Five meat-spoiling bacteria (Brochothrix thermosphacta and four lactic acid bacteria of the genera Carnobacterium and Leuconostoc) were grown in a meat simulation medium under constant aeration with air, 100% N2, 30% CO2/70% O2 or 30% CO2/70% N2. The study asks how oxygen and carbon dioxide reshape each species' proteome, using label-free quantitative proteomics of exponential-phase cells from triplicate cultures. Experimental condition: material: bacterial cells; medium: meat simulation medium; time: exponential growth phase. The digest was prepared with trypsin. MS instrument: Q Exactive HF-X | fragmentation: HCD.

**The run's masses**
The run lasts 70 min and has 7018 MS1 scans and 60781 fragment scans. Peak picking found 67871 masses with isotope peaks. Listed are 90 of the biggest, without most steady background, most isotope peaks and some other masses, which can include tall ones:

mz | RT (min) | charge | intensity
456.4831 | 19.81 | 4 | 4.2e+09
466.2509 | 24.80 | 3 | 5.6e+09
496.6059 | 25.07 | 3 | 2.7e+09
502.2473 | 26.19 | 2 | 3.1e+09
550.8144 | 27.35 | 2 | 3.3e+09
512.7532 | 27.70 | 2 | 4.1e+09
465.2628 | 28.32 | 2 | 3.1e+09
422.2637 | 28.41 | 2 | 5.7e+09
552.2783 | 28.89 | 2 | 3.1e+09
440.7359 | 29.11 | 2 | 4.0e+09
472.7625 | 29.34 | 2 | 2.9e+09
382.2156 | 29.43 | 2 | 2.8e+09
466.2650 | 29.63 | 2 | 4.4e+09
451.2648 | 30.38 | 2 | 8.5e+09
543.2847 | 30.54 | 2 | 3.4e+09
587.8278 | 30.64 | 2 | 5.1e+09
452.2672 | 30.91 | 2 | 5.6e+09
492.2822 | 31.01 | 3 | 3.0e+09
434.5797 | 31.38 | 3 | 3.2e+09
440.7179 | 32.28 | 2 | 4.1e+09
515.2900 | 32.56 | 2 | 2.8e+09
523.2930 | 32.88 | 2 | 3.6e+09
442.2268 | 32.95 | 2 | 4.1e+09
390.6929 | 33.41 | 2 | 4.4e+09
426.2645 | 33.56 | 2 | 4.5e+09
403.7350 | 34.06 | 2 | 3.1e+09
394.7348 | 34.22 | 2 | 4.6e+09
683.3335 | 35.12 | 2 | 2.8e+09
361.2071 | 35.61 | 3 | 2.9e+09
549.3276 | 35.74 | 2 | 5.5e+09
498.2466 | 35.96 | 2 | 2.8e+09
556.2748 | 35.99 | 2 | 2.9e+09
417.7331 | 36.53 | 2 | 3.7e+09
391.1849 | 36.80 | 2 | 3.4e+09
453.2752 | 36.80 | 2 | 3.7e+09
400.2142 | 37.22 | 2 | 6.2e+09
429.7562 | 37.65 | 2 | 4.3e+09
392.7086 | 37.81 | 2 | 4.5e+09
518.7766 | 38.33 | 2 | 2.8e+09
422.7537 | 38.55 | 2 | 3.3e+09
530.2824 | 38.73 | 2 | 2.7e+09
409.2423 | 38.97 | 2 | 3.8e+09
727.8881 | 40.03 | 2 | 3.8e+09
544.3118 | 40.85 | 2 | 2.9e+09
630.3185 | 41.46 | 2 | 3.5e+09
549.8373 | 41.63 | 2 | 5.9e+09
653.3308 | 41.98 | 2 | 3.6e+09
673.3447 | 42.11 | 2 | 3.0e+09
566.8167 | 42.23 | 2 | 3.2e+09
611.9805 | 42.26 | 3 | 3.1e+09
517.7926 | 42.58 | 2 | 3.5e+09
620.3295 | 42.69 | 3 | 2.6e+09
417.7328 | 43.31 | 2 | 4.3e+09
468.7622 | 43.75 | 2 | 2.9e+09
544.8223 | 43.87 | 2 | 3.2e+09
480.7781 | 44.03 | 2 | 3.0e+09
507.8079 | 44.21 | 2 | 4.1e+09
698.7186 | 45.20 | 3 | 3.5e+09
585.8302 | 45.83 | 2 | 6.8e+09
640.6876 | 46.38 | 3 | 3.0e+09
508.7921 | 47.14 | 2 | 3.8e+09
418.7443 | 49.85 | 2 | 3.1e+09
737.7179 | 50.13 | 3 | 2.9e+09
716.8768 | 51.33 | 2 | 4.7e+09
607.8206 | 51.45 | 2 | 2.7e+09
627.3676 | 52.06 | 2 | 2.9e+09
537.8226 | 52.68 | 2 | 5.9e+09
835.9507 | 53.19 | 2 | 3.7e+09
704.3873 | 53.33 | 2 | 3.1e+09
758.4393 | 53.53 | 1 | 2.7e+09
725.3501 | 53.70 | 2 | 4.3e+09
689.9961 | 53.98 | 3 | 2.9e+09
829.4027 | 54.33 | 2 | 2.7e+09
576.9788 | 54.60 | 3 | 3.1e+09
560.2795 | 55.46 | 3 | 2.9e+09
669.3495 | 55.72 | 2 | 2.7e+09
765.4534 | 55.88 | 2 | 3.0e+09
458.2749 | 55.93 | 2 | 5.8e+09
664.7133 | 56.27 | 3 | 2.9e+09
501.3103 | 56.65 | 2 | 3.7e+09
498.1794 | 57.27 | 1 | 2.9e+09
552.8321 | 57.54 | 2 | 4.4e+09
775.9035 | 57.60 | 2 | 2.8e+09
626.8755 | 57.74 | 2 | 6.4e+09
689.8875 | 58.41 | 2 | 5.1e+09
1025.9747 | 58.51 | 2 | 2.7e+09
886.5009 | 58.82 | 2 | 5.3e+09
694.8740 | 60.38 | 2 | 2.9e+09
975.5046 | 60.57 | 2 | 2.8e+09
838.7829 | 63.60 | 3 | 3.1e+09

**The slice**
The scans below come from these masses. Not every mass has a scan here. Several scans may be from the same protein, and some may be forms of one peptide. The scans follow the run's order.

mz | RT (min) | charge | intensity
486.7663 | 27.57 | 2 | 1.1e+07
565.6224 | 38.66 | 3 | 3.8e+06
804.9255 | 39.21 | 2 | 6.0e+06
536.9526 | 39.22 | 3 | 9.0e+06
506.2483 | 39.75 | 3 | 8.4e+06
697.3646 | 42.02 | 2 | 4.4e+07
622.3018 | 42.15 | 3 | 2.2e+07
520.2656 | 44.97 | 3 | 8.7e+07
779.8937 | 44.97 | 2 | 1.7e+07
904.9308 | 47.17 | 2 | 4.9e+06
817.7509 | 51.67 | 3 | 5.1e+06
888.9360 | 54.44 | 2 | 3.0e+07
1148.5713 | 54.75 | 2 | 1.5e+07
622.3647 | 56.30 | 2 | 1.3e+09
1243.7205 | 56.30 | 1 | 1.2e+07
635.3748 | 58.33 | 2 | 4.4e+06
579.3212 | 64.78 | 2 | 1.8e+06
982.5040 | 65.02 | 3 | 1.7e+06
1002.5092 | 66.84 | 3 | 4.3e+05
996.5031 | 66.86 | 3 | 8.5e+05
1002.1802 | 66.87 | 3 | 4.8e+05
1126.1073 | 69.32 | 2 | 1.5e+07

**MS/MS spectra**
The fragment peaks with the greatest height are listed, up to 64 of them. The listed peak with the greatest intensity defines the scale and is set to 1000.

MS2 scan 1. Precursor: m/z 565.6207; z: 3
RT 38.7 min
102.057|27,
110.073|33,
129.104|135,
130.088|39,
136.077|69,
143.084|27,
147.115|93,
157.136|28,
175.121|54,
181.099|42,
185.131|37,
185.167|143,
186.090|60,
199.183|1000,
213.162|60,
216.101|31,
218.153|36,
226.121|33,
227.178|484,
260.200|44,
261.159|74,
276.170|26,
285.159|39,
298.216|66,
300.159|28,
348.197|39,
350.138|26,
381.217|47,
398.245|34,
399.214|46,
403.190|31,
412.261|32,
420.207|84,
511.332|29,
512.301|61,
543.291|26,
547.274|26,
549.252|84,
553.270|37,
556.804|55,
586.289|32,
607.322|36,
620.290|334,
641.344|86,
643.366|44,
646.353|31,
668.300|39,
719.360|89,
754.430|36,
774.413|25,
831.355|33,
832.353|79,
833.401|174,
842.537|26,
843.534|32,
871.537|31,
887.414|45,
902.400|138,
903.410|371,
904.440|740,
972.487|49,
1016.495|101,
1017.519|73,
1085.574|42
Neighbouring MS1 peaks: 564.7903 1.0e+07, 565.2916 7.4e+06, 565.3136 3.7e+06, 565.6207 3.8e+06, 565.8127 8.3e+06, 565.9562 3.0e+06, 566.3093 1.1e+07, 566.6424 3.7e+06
Likeliest peptide: NEQTHMSIIEISHR
Estimated confidence: 90%
Could also be: -
Protein: Phosphoserine aminotransferase (serC, A0AB35FZ72)
Fragment ions:
* 641.34 = y(5)
* 512.30 = y(4)
* 175.12 = y(1)
* 399.21 = y(3)
* 754.43 = y(6)
* 110.07 = Imm-H
* 216.10 = a(2)
* 102.06 = Imm-E
Further peaks fit a co-eluting peptide: ILAYDYENK, 2+, precursor 564.79. Ions: y(1) 147.12, b(2) 227.18, y(2) 261.16, b(3) 298.22, y(4) 553.27, y(5) 668.30, y(7) 902.40

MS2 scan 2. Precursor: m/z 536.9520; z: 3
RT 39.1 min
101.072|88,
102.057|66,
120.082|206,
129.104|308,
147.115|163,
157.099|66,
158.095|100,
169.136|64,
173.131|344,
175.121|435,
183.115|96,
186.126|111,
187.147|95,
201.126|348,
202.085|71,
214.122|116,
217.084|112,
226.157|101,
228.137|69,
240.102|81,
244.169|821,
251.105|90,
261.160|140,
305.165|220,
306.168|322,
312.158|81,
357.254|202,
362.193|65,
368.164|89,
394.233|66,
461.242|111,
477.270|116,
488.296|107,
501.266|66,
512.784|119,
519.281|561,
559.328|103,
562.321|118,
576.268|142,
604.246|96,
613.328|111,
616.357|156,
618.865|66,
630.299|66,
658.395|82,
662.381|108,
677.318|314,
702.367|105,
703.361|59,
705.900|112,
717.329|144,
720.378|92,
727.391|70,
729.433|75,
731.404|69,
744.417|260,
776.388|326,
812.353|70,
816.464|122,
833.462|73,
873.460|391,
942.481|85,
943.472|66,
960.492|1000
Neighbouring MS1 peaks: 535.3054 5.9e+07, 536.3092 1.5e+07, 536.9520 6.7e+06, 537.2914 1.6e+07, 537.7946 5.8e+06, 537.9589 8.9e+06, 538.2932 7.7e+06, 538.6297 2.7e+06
Likeliest peptide: SKQFQTIVTDAENK
Estimated confidence: 99%
Could also be: -
Protein: Phosphoserine aminotransferase (serC, A0AB35FZ72)
Fragment ions:
* 776.39 = y(7)
* 677.32 = y(6)
* 129.10 = y(1)-H2O
* 120.08 = Imm-F
* 147.12 = y(1)
* 576.27 = y(5)
* 261.16 = y(2)
* 461.24 = y(4)
* 702.37 = b(6)-H2O
* 720.38 = b(6)
* 101.07 = Imm-Q
* 833.46 = b(7)
* 102.06 = Imm-E

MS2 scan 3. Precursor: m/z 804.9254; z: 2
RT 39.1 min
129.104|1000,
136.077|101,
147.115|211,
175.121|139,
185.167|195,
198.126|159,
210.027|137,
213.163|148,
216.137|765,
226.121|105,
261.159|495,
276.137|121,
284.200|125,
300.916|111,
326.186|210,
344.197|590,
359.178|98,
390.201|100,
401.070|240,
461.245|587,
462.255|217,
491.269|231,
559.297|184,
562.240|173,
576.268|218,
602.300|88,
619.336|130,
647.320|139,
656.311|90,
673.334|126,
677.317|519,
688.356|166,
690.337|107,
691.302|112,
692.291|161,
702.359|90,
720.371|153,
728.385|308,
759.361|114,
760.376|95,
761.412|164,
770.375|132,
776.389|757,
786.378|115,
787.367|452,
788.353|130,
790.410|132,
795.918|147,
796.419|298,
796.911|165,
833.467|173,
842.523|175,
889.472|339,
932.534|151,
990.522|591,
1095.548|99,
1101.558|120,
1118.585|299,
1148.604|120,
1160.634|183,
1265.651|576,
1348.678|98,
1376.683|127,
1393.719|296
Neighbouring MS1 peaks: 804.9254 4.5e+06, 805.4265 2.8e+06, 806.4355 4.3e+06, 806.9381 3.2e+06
Same neutral mass as scan 2, at another charge and at about the same time. The peaks in common include scan 2's b(6), b(7), y(1), y(2), y(4), y(5), y(6) and y(7).
Likeliest peptide: SKQFQTIVTDAENK
Estimated confidence: 99%
Could also be: -
Protein: Phosphoserine aminotransferase (serC, A0AB35FZ72)
Fragment ions:
* 129.10 = y(1)-H2O
* 216.14 = b(2)
* 776.39 = y(7)
* 990.52 = y(9)
* 344.20 = b(3)
* 461.25 = y(4)
* 1265.65 = y(11)
* 677.32 = y(6)
* 261.16 = y(2)
* 889.47 = y(8)
* 1118.59 = y(10)
* 796.42 = parent-NH3^2
* 1393.72 = y(12)
* 491.27 = b(4)
* 576.27 = y(5)
* 147.12 = y(1)
* 326.19 = b(3)-H2O
* 185.17 = internal IV-CO
* 833.47 = b(7)
* 688.36 = y(12)-H2O^2
* 761.41 = y(13)^2
* 198.13 = b(2)-H2O
* 720.37 = b(6)
* 932.53 = b(8)
* 213.16 = internal IV
* 795.92 = parent-H2O^2
* 619.34 = b(5)
* 1376.68 = y(12)-NH3
* 276.14 = internal QF
* 1101.56 = y(10)-NH3
* 1148.60 = b(10)
* 759.36 = y(7)-NH3
* 390.20 = y(3)
* 1348.68 = b(12)
* 702.36 = b(6)-H2O
* 602.30 = b(5)-NH3

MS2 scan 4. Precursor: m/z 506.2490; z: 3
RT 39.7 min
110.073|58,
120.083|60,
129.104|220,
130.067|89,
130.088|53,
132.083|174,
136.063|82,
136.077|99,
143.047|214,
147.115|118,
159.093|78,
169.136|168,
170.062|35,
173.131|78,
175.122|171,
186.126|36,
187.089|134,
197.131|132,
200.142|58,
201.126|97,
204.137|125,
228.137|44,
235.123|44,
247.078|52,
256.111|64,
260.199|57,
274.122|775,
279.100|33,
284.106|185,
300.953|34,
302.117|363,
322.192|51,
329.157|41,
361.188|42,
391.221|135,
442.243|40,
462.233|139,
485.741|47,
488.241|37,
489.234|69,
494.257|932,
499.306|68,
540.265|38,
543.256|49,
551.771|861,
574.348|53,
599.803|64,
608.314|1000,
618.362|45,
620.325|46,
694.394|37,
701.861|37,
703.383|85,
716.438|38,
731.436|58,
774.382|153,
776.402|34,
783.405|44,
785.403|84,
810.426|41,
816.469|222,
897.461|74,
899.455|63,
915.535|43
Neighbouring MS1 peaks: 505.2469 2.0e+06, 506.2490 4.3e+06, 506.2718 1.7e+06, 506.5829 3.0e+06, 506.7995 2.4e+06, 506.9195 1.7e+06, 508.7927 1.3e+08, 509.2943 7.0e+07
Likeliest peptide: DWIDGRPHAYMR
Estimated confidence: 99%
Could also be: -
Protein: Small ribosomal subunit protein uS14 (rpsN, A0AB35FWS2)
Fragment ions:
* 608.31 = y(10)^2
* 494.26 = y(8)^2
* 551.77 = y(9)^2
* 274.12 = a(2)
* 302.12 = b(2)
* 284.11 = b(2)-H2O
* 175.12 = y(1)
* 774.38 = y(6)
* 136.08 = Imm-Y
* 159.09 = Imm-W
* 489.23 = b(8)^2
* 599.80 = y(10)-NH3^2
* 110.07 = Imm-H
* 543.26 = y(9)-NH3^2
* 485.74 = y(8)-NH3^2
* 235.12 = internal PH
* 442.24 = internal IDGR
* 540.27 = y(4)

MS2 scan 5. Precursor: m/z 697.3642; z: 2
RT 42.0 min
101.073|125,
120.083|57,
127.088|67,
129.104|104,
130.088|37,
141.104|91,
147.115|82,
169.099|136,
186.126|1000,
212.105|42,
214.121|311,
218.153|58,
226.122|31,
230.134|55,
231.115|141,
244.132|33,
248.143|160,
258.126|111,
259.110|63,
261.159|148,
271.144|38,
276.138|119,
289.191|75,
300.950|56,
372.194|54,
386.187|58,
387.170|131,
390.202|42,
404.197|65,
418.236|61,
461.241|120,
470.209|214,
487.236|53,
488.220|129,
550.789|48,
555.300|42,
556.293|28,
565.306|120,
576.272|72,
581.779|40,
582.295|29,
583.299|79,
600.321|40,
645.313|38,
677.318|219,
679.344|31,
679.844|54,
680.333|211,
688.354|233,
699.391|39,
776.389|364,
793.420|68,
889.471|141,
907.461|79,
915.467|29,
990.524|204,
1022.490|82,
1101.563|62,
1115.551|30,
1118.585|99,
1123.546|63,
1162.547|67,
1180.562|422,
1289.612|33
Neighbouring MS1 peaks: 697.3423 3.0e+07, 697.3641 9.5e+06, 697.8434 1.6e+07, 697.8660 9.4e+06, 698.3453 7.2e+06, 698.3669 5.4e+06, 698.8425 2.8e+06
Compared with scan 2, the neutral mass is about 215.12 Da lighter. The peaks in common include scan 2's y(1), y(2), y(4), y(5), y(6) and y(7).
Likeliest peptide: QFQTIVTDAENK
Estimated confidence: 99%
Could also be: -
Protein: Phosphoserine aminotransferase (serC, A0AB35FZ72)
Fragment ions:
* 776.39 = y(7)
* 688.35 = parent-H2O^2
* 677.32 = y(6)
* 990.52 = y(9)
* 248.14 = a(2)
* 261.16 = y(2)
* 889.47 = y(8)
* 387.17 = b(3)-NH3
* 488.22 = b(4)-NH3
* 101.07 = a(1)
* 461.24 = y(4)
* 276.14 = b(2)
* 258.13 = b(2)-H2O
* 129.10 = y(1)-H2O
* 1118.59 = y(10)
* 147.12 = y(1)
* 576.27 = y(5)
* 404.20 = b(3)
* 259.11 = b(2)-NH3
* 1101.56 = y(10)-NH3
* 386.19 = b(3)-H2O
* 120.08 = Imm-F
* 372.19 = y(3)-H2O
* 487.24 = b(4)-H2O
* 550.79 = y(10)-H2O^2
* 390.20 = y(3)
* 600.32 = b(5)-H2O
* 699.39 = b(6)-H2O
* 130.09 = y(1)-NH3
* 244.13 = y(2)-NH3
* 1115.55 = b(10)-H2O
* 915.47 = b(8)-H2O
Further peaks fit a co-eluting peptide: NVGTDNIDFEAAK, 2+, precursor 697.34. Ions: b(2) 214.12, y(2) 218.15, b(3) 271.14, y(3) 289.19, y(4) 418.24, y(5) 565.31, y(6) 680.33, y(7) 793.42, y(8) 907.46, y(9) 1022.49, y(10) 1123.55, y(11) 1180.56

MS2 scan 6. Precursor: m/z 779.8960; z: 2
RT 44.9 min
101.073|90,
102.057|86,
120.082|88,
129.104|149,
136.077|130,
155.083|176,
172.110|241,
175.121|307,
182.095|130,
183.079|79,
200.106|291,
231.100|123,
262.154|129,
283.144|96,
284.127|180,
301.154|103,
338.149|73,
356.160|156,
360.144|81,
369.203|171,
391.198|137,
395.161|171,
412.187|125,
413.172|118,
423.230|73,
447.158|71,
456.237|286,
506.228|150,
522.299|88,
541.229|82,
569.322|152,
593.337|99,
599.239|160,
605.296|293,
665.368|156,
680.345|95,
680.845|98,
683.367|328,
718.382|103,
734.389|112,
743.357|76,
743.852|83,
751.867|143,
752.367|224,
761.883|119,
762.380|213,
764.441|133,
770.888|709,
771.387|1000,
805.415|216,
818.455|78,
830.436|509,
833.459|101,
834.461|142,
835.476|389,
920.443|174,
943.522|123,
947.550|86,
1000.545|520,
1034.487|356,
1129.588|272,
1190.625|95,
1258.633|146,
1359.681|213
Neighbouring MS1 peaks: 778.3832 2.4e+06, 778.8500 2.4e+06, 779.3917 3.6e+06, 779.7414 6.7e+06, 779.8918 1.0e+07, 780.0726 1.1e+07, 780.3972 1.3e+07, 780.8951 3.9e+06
Likeliest peptide: QATEEGLFNLSGHR
Estimated confidence: 99%
Could also be: -
Protein: Phosphoserine aminotransferase (serC, A0AB35FZ72)
Fragment ions:
* 771.39 = parent-NH3^2
* 770.89 = parent-H2O^2
* 1000.55 = y(9)
* 830.44 = y(7)
* 683.37 = y(6)
* 175.12 = y(1)
* 200.11 = b(2)
* 456.24 = y(4)
* 1129.59 = y(10)
* 172.11 = a(2)
* 1359.68 = y(12)
* 284.13 = b(3)-NH3
* 369.20 = y(3)
* 599.24 = b(6)-NH3
* 569.32 = y(5)
* 1258.63 = y(11)
* 182.10 = b(2)-H2O
* 412.19 = b(4)-H2O
* 231.10 = internal TE
* 943.52 = y(8)
* 413.17 = b(4)-NH3
* 301.15 = b(3)
* 680.85 = y(12)^2 M+1
* 283.14 = b(3)-H2O
* 680.35 = y(12)^2
* 101.07 = a(1)
* 120.08 = Imm-F
* 102.06 = Imm-E
* 541.23 = b(5)-H2O
* 360.14 = internal TEE
* 183.08 = b(2)-NH3

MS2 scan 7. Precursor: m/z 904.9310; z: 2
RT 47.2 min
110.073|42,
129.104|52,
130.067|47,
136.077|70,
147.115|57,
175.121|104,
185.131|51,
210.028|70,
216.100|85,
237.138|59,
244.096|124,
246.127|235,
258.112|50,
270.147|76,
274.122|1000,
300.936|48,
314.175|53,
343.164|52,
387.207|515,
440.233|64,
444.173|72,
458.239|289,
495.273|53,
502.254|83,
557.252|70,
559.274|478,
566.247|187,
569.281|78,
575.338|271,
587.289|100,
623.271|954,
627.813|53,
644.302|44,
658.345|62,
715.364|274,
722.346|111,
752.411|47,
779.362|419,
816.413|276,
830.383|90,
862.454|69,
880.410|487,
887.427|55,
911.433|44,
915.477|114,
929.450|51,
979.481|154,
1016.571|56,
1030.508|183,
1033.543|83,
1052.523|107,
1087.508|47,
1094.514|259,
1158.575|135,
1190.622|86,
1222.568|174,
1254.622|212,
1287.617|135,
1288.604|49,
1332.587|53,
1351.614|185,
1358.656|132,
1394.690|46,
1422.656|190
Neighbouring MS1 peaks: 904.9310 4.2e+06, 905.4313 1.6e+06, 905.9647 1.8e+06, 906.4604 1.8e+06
Likeliest peptide: SWLAEQDVTGVGPM(+15.99)M(+15.99)R
Estimated confidence: 99%
Could also be: -
Protein: Phosphoserine aminotransferase (serC, A0AB35FZ72)
Fragment ions:
* 274.12 = b(2)
* 623.27 = y(5)
* 387.21 = b(3)
* 880.41 = y(8)
* 559.27 = y(5)-CH4SO
* 779.36 = y(7)
* 458.24 = b(4)
* 816.41 = y(8)-CH4SO
* 715.36 = y(7)-CH4SO
* 1094.51 = y(10)
* 246.13 = a(2)
* 1422.66 = y(13)
* 566.25 = y(4)
* 1351.61 = y(12)
* 1030.51 = b(9)
* 1222.57 = y(11)
* 979.48 = y(9)
* 1158.58 = y(11)-CH4SO
* 1287.62 = y(12)-CH4SO
* 1358.66 = y(13)-CH4SO
* 244.10 = internal QD
* 915.48 = y(9)-CH4SO
* 722.35 = y(6)
* 175.12 = y(1)
* 587.29 = b(5)
* 830.38 = b(7)
* 216.10 = internal QD-CO
* 569.28 = b(5)-H2O
* 440.23 = b(4)-H2O
* 658.35 = y(6)-CH4SO
* 314.18 = internal LAE
* 343.16 = internal QDV
* 185.13 = internal LA
* 929.45 = b(8)
* 258.11 = internal EQ
* 1087.51 = b(10)
* 911.43 = b(8)-H2O

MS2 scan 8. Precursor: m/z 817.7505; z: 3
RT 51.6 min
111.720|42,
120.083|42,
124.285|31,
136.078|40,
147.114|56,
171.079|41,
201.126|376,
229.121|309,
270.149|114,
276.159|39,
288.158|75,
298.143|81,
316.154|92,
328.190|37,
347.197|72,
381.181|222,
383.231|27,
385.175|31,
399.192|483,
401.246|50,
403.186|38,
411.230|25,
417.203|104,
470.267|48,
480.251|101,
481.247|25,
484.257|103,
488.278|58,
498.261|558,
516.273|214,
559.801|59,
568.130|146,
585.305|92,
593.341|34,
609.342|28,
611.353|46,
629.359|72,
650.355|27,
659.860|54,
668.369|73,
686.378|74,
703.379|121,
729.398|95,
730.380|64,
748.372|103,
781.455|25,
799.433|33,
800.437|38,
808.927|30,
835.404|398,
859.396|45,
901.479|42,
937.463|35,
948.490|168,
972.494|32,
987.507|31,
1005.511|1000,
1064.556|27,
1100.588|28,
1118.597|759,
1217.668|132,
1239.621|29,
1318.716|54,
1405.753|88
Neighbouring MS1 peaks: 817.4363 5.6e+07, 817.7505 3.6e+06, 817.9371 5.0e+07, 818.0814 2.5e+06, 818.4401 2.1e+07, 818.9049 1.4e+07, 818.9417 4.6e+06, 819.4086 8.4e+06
Likeliest peptide: RLYAYLDQSEFYTAPVEASAR picked at isotope +1
Estimated confidence: 55%
Could also be: -
Protein: Phosphoserine aminotransferase (serC, A0AB35FZ72), if the peptide is right
Fragment ions:
* 729.40 = y(7)
* 120.08 = Imm-F
* 901.48 = y(9)
* 136.08 = Imm-Y
* 800.44 = y(8)
* 1239.62 = b(10)
* 1064.56 = y(10)

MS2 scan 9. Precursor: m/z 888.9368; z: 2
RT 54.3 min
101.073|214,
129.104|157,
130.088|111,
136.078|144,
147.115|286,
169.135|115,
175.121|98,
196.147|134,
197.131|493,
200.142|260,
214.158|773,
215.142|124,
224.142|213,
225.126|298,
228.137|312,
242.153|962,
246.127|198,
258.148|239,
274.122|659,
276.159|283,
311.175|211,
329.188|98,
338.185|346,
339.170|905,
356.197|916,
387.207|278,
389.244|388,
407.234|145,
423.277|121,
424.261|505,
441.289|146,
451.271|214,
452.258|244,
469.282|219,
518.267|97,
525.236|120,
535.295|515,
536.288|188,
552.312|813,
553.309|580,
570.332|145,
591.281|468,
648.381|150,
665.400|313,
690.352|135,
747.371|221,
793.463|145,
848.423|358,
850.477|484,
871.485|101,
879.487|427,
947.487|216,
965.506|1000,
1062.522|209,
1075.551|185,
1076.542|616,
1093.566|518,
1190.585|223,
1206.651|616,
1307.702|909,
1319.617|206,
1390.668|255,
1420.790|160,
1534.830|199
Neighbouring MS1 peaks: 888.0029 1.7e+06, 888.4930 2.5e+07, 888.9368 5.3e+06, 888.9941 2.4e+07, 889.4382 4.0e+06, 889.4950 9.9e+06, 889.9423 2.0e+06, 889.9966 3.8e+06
Against scan 7, the neutral mass is about 31.99 Da lighter. Shared peaks include that scan's b(2), b(3) and y(1). Moved by the same mass: that scan's y(5) to 591.28, y(6) to 690.35, y(7) to 747.37, y(8) to 848.42, y(9) to 947.49.
Likeliest peptide: SWLAEQDVTGVGPMMR
Estimated confidence: 99%
Could also be: -
Protein: Phosphoserine aminotransferase (serC, A0AB35FZ72)
Fragment ions:
* 274.12 = b(2)
* 591.28 = y(5)
* 848.42 = y(8)
* 387.21 = b(3)
* 1390.67 = y(13)
* 1190.59 = y(11)
* 747.37 = y(7)
* 947.49 = y(9)
* 101.07 = Imm-Q
* 1062.52 = y(10)
* 1319.62 = y(12)
* 246.13 = a(2)
* 690.35 = y(6)
* 175.12 = y(1)
Further peaks fit a co-eluting peptide: QLNITLQNGQIYLEK, 2+, precursor 888.00. Ions: y(1) 147.12, b(2) 242.15, y(2) 276.16, b(3) 356.20, y(3) 389.24, b(4) 469.28, y(4) 552.31, b(5) 570.33, y(7) 850.48

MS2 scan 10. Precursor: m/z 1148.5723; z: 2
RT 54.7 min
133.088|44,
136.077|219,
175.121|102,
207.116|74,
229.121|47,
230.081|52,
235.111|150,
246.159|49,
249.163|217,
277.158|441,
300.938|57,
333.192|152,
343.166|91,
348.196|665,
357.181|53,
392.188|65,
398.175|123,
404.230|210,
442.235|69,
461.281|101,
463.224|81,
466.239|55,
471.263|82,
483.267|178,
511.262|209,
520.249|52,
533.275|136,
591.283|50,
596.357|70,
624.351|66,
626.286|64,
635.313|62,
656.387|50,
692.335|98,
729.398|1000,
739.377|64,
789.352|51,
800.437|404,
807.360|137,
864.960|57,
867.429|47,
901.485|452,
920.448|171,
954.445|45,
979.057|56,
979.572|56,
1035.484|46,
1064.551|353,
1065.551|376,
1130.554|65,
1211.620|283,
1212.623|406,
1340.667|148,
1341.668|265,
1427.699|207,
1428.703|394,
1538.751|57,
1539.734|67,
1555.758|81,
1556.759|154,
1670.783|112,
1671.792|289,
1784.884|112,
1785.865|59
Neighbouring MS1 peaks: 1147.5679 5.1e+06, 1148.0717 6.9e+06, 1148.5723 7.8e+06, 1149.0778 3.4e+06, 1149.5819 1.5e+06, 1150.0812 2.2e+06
Likeliest peptide: LYAYLDQSEFYTAPVEASAR picked at isotope +2
Estimated confidence: 99%
Could also be: -
Protein: Phosphoserine aminotransferase (serC, A0AB35FZ72)
Fragment ions:
* 729.40 = y(7)
* 348.20 = b(3)
* 901.49 = y(9)
* 277.16 = b(2)
* 1212.62 = y(11) M+1
* 800.44 = y(8)
* 1428.70 = y(13) M+1
* 1065.55 = y(10) M+1
* 1064.55 = y(10)
* 1671.79 = y(15) M+1
* 1211.62 = y(11)
* 1341.67 = y(12) M+1
* 136.08 = Imm-Y
* 249.16 = a(2)
* 404.23 = y(4)
* 511.26 = b(4)
* 1427.70 = y(13)
* 483.27 = a(4)
* 1556.76 = y(14) M+1
* 333.19 = y(3)
* 235.11 = internal YA
* 1340.67 = y(12)
* 533.28 = y(5)
* 398.18 = internal YAY
* 1670.78 = y(15)
* 175.12 = y(1)
* 1555.76 = y(14)
* 463.22 = internal AYLD
* 207.12 = internal YA-CO
* 624.35 = b(5)
* 392.19 = internal YLD
* 739.38 = b(6)
* 357.18 = internal LDQ
* 520.25 = internal YLDQ
* 246.16 = y(2)
* 867.43 = b(7)
* 229.12 = internal LD

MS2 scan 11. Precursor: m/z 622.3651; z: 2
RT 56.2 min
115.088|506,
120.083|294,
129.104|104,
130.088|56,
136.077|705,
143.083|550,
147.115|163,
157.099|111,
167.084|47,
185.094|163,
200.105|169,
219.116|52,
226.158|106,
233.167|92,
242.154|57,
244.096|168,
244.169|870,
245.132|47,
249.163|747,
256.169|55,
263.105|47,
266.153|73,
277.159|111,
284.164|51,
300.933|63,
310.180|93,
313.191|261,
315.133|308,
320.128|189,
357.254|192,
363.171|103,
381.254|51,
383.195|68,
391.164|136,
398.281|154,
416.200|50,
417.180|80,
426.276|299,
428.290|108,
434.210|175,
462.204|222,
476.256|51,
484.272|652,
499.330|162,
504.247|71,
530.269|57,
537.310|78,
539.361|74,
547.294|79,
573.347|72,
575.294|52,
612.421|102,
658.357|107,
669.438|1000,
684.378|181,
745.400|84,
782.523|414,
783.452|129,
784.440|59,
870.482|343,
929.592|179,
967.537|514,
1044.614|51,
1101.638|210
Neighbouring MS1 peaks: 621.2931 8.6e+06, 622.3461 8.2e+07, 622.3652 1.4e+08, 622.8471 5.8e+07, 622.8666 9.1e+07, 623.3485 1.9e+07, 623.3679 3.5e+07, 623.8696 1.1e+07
Likeliest peptide: AAGDFIGLAALPK
Estimated confidence: 99%
Could also be: -
Protein: Small ribosomal subunit protein uS14 (rpsN, A0AB35FWS2)
Fragment ions:
* 669.44 = y(7)
* 244.17 = y(2)
* 143.08 = b(2)
* 115.09 = a(2)
* 782.52 = y(8)
* 315.13 = b(4)
* 120.08 = Imm-F
* 313.19 = internal GLAA
* 462.20 = b(5)
* 1101.64 = y(11)
* 357.25 = y(3)
* 320.13 = internal GDF
* 929.59 = y(9)
* 434.21 = a(5)
* 200.11 = b(3)
* 244.10 = internal AGD
* 147.12 = y(1)
* 499.33 = y(5)
* 391.16 = internal AGDF
* 428.29 = y(4)
* 226.16 = y(2)-H2O
* 129.10 = y(1)-H2O
* 612.42 = y(6)
* 745.40 = b(8)
* 547.29 = a(6)
* 242.15 = internal GLA
* 130.09 = y(1)-NH3
* 256.17 = internal LAA
* 575.29 = b(6)
* 1044.61 = y(10)
* 263.11 = internal DF

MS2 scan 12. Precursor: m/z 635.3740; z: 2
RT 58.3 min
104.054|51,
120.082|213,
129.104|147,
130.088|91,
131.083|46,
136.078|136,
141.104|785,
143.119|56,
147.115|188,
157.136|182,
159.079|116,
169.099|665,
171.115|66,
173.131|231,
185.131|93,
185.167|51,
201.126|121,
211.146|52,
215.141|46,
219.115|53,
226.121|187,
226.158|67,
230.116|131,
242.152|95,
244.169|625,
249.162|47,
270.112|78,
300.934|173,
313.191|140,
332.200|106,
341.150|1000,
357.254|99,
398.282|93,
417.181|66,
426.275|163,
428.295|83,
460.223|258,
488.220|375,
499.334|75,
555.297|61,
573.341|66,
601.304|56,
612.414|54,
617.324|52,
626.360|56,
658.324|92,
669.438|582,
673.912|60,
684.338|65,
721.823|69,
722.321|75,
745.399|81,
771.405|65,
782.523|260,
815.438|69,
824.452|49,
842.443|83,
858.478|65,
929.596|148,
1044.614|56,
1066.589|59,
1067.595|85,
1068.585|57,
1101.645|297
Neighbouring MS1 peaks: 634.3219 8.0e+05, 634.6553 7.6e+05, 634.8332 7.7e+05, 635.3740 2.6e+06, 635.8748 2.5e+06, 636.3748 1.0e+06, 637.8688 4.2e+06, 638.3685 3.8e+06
Against scan 11, this peptide measures about 26.02 Da heavier. Shared peaks include that scan's y(4), y(5), y(6), y(7), y(8), y(9), y(10) and y(11). Moved by the same mass: scan 11's b(2) to 169.10, b(3) to 226.12, b(4) to 341.15, b(5) to 488.22, b(6) to 601.30.
Likeliest peptide: (+26.02)-AAGDFIGLAALPK
Estimated confidence: 90%
Could also be: -
Protein: Small ribosomal subunit protein uS14 (rpsN, A0AB35FWS2)
Fragment ions:
* 341.15 = b(4)
* 141.10 = a(2)
* 169.10 = b(2)
* 244.17 = y(2)
* 669.44 = y(7)
* 488.22 = b(5)
* 1101.65 = y(11)
* 782.52 = y(8)
* 460.22 = a(5)
* 120.08 = Imm-F
* 147.12 = y(1)
* 226.12 = b(3)
* 157.14 = internal LA-CO
* 929.60 = y(9)
* 129.10 = y(1)-H2O
* 313.19 = internal GLAA
* 357.25 = y(3)
* 242.15 = internal GLA
* 185.13 = internal LA
* 658.32 = b(7)
* 130.09 = y(1)-NH3
* 842.44 = b(9)
* 428.30 = y(4)
* 499.33 = y(5)
* 226.16 = y(2)-H2O
* 171.12 = internal IG
* 771.41 = b(8)
* 1044.61 = y(10)
* 626.36 = parent-H2O^2
* 143.12 = internal IG-CO
* 601.30 = b(6)
* 612.41 = y(6)
* 211.15 = internal LP

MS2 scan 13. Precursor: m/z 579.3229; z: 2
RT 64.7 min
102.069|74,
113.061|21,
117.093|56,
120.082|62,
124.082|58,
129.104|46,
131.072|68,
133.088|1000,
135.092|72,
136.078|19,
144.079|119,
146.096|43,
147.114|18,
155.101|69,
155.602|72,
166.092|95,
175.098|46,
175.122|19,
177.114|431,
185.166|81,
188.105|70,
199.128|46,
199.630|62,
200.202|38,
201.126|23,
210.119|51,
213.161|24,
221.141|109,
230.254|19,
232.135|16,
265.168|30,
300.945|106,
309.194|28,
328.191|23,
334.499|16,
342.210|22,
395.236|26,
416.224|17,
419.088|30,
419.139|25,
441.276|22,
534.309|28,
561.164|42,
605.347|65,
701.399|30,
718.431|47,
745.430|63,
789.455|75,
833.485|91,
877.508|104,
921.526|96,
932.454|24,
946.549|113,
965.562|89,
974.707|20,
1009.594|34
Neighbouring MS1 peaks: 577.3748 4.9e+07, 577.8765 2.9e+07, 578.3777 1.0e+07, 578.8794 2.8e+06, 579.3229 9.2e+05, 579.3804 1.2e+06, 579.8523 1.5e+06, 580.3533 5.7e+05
Likeliest peptide: unknown

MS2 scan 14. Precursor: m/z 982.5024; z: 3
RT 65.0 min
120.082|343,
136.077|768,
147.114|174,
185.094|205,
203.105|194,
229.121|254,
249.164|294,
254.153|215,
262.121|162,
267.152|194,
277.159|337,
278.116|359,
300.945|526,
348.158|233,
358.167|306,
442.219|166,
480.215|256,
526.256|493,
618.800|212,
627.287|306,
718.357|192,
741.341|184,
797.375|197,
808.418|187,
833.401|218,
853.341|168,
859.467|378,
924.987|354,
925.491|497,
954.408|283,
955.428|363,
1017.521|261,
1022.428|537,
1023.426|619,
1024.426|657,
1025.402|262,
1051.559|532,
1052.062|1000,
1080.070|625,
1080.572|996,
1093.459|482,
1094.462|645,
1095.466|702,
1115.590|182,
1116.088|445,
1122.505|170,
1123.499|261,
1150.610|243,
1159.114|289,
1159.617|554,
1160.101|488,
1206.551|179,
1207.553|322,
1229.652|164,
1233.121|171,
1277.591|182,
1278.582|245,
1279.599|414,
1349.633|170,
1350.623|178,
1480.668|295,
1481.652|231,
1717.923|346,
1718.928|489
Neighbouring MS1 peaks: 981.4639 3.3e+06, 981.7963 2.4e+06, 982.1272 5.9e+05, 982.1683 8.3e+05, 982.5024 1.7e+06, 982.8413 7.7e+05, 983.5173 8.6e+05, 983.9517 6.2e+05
Likeliest peptide: TTYNFSAGPGVMPEEVITQIKQEFEK picked at isotope +2
Estimated confidence: 90%
Could also be: -
Protein: Phosphoserine aminotransferase (serC, A0AB35FZ72)
Fragment ions:
* 1052.06 = y(18)^2 M+1
* 1080.57 = y(19)^2 M+1
* 136.08 = Imm-Y
* 1080.07 = y(19)^2
* 1159.62 = y(21)^2 M+1
* 1051.56 = y(18)^2
* 925.49 = y(15)^2 M+1
* 1718.93 = y(14) M+1
* 1116.09 = y(20)^2 M+1
* 859.47 = y(14)^2
* 924.99 = y(15)^2
* 1717.92 = y(14)
* 120.08 = Imm-F
* 627.29 = b(5)
* 358.17 = internal EEV
* 1159.11 = y(21)^2
* 480.22 = b(4)
* 348.16 = b(3)-H2O
* 254.15 = internal PGV
* 185.09 = b(2)-H2O
* 203.11 = b(2)
* 1115.59 = y(20)^2
* 147.11 = y(1)

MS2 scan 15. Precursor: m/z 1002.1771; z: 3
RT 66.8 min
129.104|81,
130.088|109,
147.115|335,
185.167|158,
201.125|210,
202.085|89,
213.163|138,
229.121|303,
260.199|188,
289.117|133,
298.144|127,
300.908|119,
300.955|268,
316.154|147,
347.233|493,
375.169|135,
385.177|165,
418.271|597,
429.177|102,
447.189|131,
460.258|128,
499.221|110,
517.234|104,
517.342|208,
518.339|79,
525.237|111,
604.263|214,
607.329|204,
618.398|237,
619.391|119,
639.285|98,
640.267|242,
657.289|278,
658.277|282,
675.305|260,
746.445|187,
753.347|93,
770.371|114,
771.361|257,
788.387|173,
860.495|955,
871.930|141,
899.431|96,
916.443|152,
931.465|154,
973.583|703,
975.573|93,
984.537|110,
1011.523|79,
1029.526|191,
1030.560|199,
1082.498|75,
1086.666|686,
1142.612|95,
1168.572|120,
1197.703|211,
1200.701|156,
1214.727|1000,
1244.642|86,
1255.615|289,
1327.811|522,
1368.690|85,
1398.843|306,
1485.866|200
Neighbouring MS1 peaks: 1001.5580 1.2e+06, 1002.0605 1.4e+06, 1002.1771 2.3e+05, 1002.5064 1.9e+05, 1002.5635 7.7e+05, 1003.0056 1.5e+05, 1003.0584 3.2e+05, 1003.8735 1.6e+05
Likeliest peptide: LVADM(+15.99)SSNILAEPYNISDFDAIFAGGQK picked at isotope +2
Estimated confidence: 55%
Could also be: LVADMSSNILAEP(+15.99)YNISDFDAIFAGGQK picked at isotope +2 - 25%
Protein: Phosphoserine aminotransferase (serC, A0AB35FZ72)
Fragment ions (first sequence):
* 147.12 = y(1)
* 1255.62 = y(12)
* 607.33 = y(6)
* 185.17 = a(2)
* 871.93 = y(16)^2
* 213.16 = b(2)
* 460.26 = y(5)
* 1168.57 = y(11)
* 130.09 = y(1)-NH3
* 1368.69 = y(13)
* 129.10 = y(1)-H2O

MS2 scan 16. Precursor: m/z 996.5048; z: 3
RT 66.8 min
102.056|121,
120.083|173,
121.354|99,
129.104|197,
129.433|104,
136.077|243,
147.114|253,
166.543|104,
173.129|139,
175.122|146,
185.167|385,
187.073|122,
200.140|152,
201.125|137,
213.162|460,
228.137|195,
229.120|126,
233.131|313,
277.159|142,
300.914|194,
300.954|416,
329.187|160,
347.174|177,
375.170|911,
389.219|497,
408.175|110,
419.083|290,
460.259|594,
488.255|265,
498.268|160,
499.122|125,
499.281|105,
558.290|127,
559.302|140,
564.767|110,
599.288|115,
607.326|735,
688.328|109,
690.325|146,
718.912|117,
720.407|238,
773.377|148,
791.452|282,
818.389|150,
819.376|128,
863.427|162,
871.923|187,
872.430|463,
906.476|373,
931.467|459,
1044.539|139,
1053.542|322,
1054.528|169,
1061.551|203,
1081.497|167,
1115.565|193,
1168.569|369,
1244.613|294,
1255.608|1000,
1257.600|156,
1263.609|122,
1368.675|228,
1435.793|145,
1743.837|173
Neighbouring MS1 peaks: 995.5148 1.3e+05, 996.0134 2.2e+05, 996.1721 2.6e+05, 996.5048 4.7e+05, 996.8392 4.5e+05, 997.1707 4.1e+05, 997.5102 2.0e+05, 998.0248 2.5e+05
Likeliest peptide: LVADMSSNILAEPYNISDFDAIFAGGQK picked at isotope +1
Estimated confidence: 70%
Could also be: LVADMSSNILAEPYN(+0.98)ISDFDAIFAGGQK - 30%
Protein: Phosphoserine aminotransferase (serC, A0AB35FZ72)
Fragment ions (first sequence):
* 1255.61 = y(12)
* 375.17 = internal PYN
* 607.33 = y(6)
* 460.26 = y(5)
* 389.22 = y(4)
* 872.43 = y(16)^2 M+1
* 213.16 = b(2)
* 931.47 = b(9)
* 185.17 = a(2)
* 906.48 = y(9)
* 1168.57 = y(11)
* 1053.54 = y(10)
* 1244.61 = b(12)
* 791.45 = y(8)
* 488.26 = internal PYNI
* 147.11 = y(1)
* 136.08 = Imm-Y
* 720.41 = y(7)
* 1368.68 = y(13)
* 129.10 = y(1)-H2O
* 228.14 = internal NI
* 1115.57 = b(11)
* 871.92 = y(16)^2
* 120.08 = Imm-F
* 863.43 = y(16)-NH3^2
* 200.14 = internal NI-CO
* 818.39 = b(8)
* 173.13 = internal IS-CO
* 1044.54 = b(10)
* 201.13 = internal IS
* 187.07 = internal AD
* 102.06 = Imm-E
* 599.29 = b(6)-H2O

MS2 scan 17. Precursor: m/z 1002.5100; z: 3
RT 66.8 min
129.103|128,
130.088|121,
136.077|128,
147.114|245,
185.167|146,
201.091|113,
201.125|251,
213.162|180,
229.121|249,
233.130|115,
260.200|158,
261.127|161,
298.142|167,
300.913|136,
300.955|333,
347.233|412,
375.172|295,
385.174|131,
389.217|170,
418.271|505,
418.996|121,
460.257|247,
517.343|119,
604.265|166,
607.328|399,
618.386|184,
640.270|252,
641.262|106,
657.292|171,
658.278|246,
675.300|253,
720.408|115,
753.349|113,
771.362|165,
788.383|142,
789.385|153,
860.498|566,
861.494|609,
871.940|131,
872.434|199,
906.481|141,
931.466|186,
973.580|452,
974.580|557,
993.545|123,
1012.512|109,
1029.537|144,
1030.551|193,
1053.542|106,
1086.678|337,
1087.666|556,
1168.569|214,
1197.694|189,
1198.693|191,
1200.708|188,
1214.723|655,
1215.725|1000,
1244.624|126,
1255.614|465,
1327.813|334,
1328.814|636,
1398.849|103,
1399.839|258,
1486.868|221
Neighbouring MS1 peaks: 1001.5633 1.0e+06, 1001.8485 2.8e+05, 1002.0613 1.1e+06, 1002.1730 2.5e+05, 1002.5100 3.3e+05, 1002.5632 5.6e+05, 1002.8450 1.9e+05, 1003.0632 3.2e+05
Likeliest peptide: LVADM(+15.99)SSNILAEPYNISDFDAIFAGGQK picked at isotope +3
Estimated confidence: 50%
Could also be: LVADMSSNILAEP(+15.99)YNISDFDAIFAGGQK picked at isotope +3 - 35%
Protein: Phosphoserine aminotransferase (serC, A0AB35FZ72)
Fragment ions (first sequence):
* 1255.61 = y(12)
* 607.33 = y(6)
* 460.26 = y(5)
* 147.11 = y(1)
* 1168.57 = y(11)
* 872.43 = y(16)^2 M+1
* 213.16 = b(2)
* 389.22 = y(4)
* 185.17 = a(2)
* 906.48 = y(9)
* 871.94 = y(16)^2
* 136.08 = Imm-Y
* 129.10 = y(1)-H2O
* 130.09 = y(1)-NH3
* 720.41 = y(7)
* 1053.54 = y(10)

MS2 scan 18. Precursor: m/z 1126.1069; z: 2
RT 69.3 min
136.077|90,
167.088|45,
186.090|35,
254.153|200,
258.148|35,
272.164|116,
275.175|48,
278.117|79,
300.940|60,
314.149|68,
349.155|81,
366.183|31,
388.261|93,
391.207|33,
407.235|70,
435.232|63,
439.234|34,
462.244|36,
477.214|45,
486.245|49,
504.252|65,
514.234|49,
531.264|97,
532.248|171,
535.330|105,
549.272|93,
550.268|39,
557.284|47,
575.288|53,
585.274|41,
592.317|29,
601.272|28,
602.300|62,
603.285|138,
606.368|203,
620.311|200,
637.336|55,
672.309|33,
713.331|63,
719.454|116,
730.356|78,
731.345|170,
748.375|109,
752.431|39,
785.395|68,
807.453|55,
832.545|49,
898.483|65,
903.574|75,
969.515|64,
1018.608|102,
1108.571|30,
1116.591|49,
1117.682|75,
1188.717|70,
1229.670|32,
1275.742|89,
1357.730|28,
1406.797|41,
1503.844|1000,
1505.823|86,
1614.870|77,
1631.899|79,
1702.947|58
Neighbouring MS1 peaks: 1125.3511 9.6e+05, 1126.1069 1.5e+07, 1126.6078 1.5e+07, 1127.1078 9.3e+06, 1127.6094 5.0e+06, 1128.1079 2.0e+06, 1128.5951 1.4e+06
Likeliest peptide: ASLYNAQPMSAVDALIAFLQK
Estimated confidence: 99%
Could also be: -
Protein: Phosphoserine aminotransferase (serC, A0AB35FZ72)
Fragment ions:
* 1503.84 = y(14)
* 606.37 = y(5)
* 254.15 = b(3)-H2O
* 620.31 = b(6)
* 532.25 = b(5)-NH3
* 731.35 = b(7)-NH3
* 603.29 = b(6)-NH3
* 719.45 = y(6)
* 272.16 = b(3)
* 748.38 = b(7)
* 535.33 = y(4)
* 1018.61 = y(9)
* 531.26 = b(5)-H2O
* 549.27 = b(5)
* 388.26 = y(3)
* 136.08 = Imm-Y
* 1275.74 = y(12)
* 349.16 = internal YNA
* 278.12 = internal YN
* 1631.90 = y(15)
* 730.36 = b(7)-H2O
* 1614.87 = y(15)-NH3
* 1117.68 = y(10)
* 903.57 = y(8)
* 407.24 = a(4)
* 1188.72 = y(11)
* 314.15 = internal NAQ
* 435.23 = b(4)
* 602.30 = b(6)-H2O
* 1702.95 = y(16)
* 807.45 = y(15)-H2O^2
* 486.25 = internal PMSAV
* 832.55 = y(7)
* 275.18 = y(2)
* 477.21 = internal YNAQ
* 1406.80 = y(13)
* 752.43 = y(14)^2
* 462.24 = internal LYNA
* 258.15 = y(2)-NH3
* 186.09 = internal NA
* 592.32 = a(6)
* 601.27 = internal PMSAVD

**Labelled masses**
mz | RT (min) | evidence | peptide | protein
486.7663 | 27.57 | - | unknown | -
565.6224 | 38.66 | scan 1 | NEQTHMSIIEISHR | serC
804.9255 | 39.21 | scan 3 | SKQFQTIVTDAENK | serC
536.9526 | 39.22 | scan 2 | SKQFQTIVTDAENK | serC
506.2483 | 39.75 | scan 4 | DWIDGRPHAYMR | rpsN
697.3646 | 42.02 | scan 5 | QFQTIVTDAENK | serC
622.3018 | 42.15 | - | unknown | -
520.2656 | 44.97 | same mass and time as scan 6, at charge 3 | QATEEGLFNLSGHR | serC
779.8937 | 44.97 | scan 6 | QATEEGLFNLSGHR | serC
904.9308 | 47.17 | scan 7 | SWLAEQDVTGVGPM(+15.99)M(+15.99)R | serC
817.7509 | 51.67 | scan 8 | RLYAYLDQSEFYTAPVEASAR picked at isotope +1 (uncertain) | serC, if the peptide is right
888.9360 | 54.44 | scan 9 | SWLAEQDVTGVGPMMR | serC
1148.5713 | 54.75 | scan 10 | LYAYLDQSEFYTAPVEASAR picked at isotope +2 | serC
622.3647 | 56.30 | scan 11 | AAGDFIGLAALPK | rpsN
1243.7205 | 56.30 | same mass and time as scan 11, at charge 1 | AAGDFIGLAALPK | rpsN
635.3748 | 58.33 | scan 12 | (+26.02)-AAGDFIGLAALPK | rpsN
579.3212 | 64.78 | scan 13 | unknown | -
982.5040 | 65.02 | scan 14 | TTYNFSAGPGVMPEEVITQIKQEFEK picked at isotope +2 | serC
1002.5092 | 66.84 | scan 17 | LVADM(+15.99)SSNILAEPYNISDFDAIFAGGQK picked at isotope +3 (site uncertain) | serC
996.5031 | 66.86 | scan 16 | LVADMSSNILAEPYNISDFDAIFAGGQK picked at isotope +1 (uncertain) | serC
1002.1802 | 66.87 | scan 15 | LVADM(+15.99)SSNILAEPYNISDFDAIFAGGQK picked at isotope +2 (site uncertain) | serC
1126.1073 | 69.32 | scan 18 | ASLYNAQPMSAVDALIAFLQK | serC

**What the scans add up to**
- Scans 1, 2, 3, 5, 6, 7, 9, 10, 14, 15, 16, 17 and 18: 9 peptides of Phosphoserine aminotransferase (serC, A0AB35FZ72). These scans cover residues 2-55, 170-197, 212-227, 276-295, 316-329 and 336-356 of its 361 residues. Scan 8 may belong here too.
- Scans 4, 11 and 12: 2 peptides of Small ribosomal subunit protein uS14 (rpsN, A0AB35FWS2). These scans cover residues 29-41 and 52-63 of its 89 residues.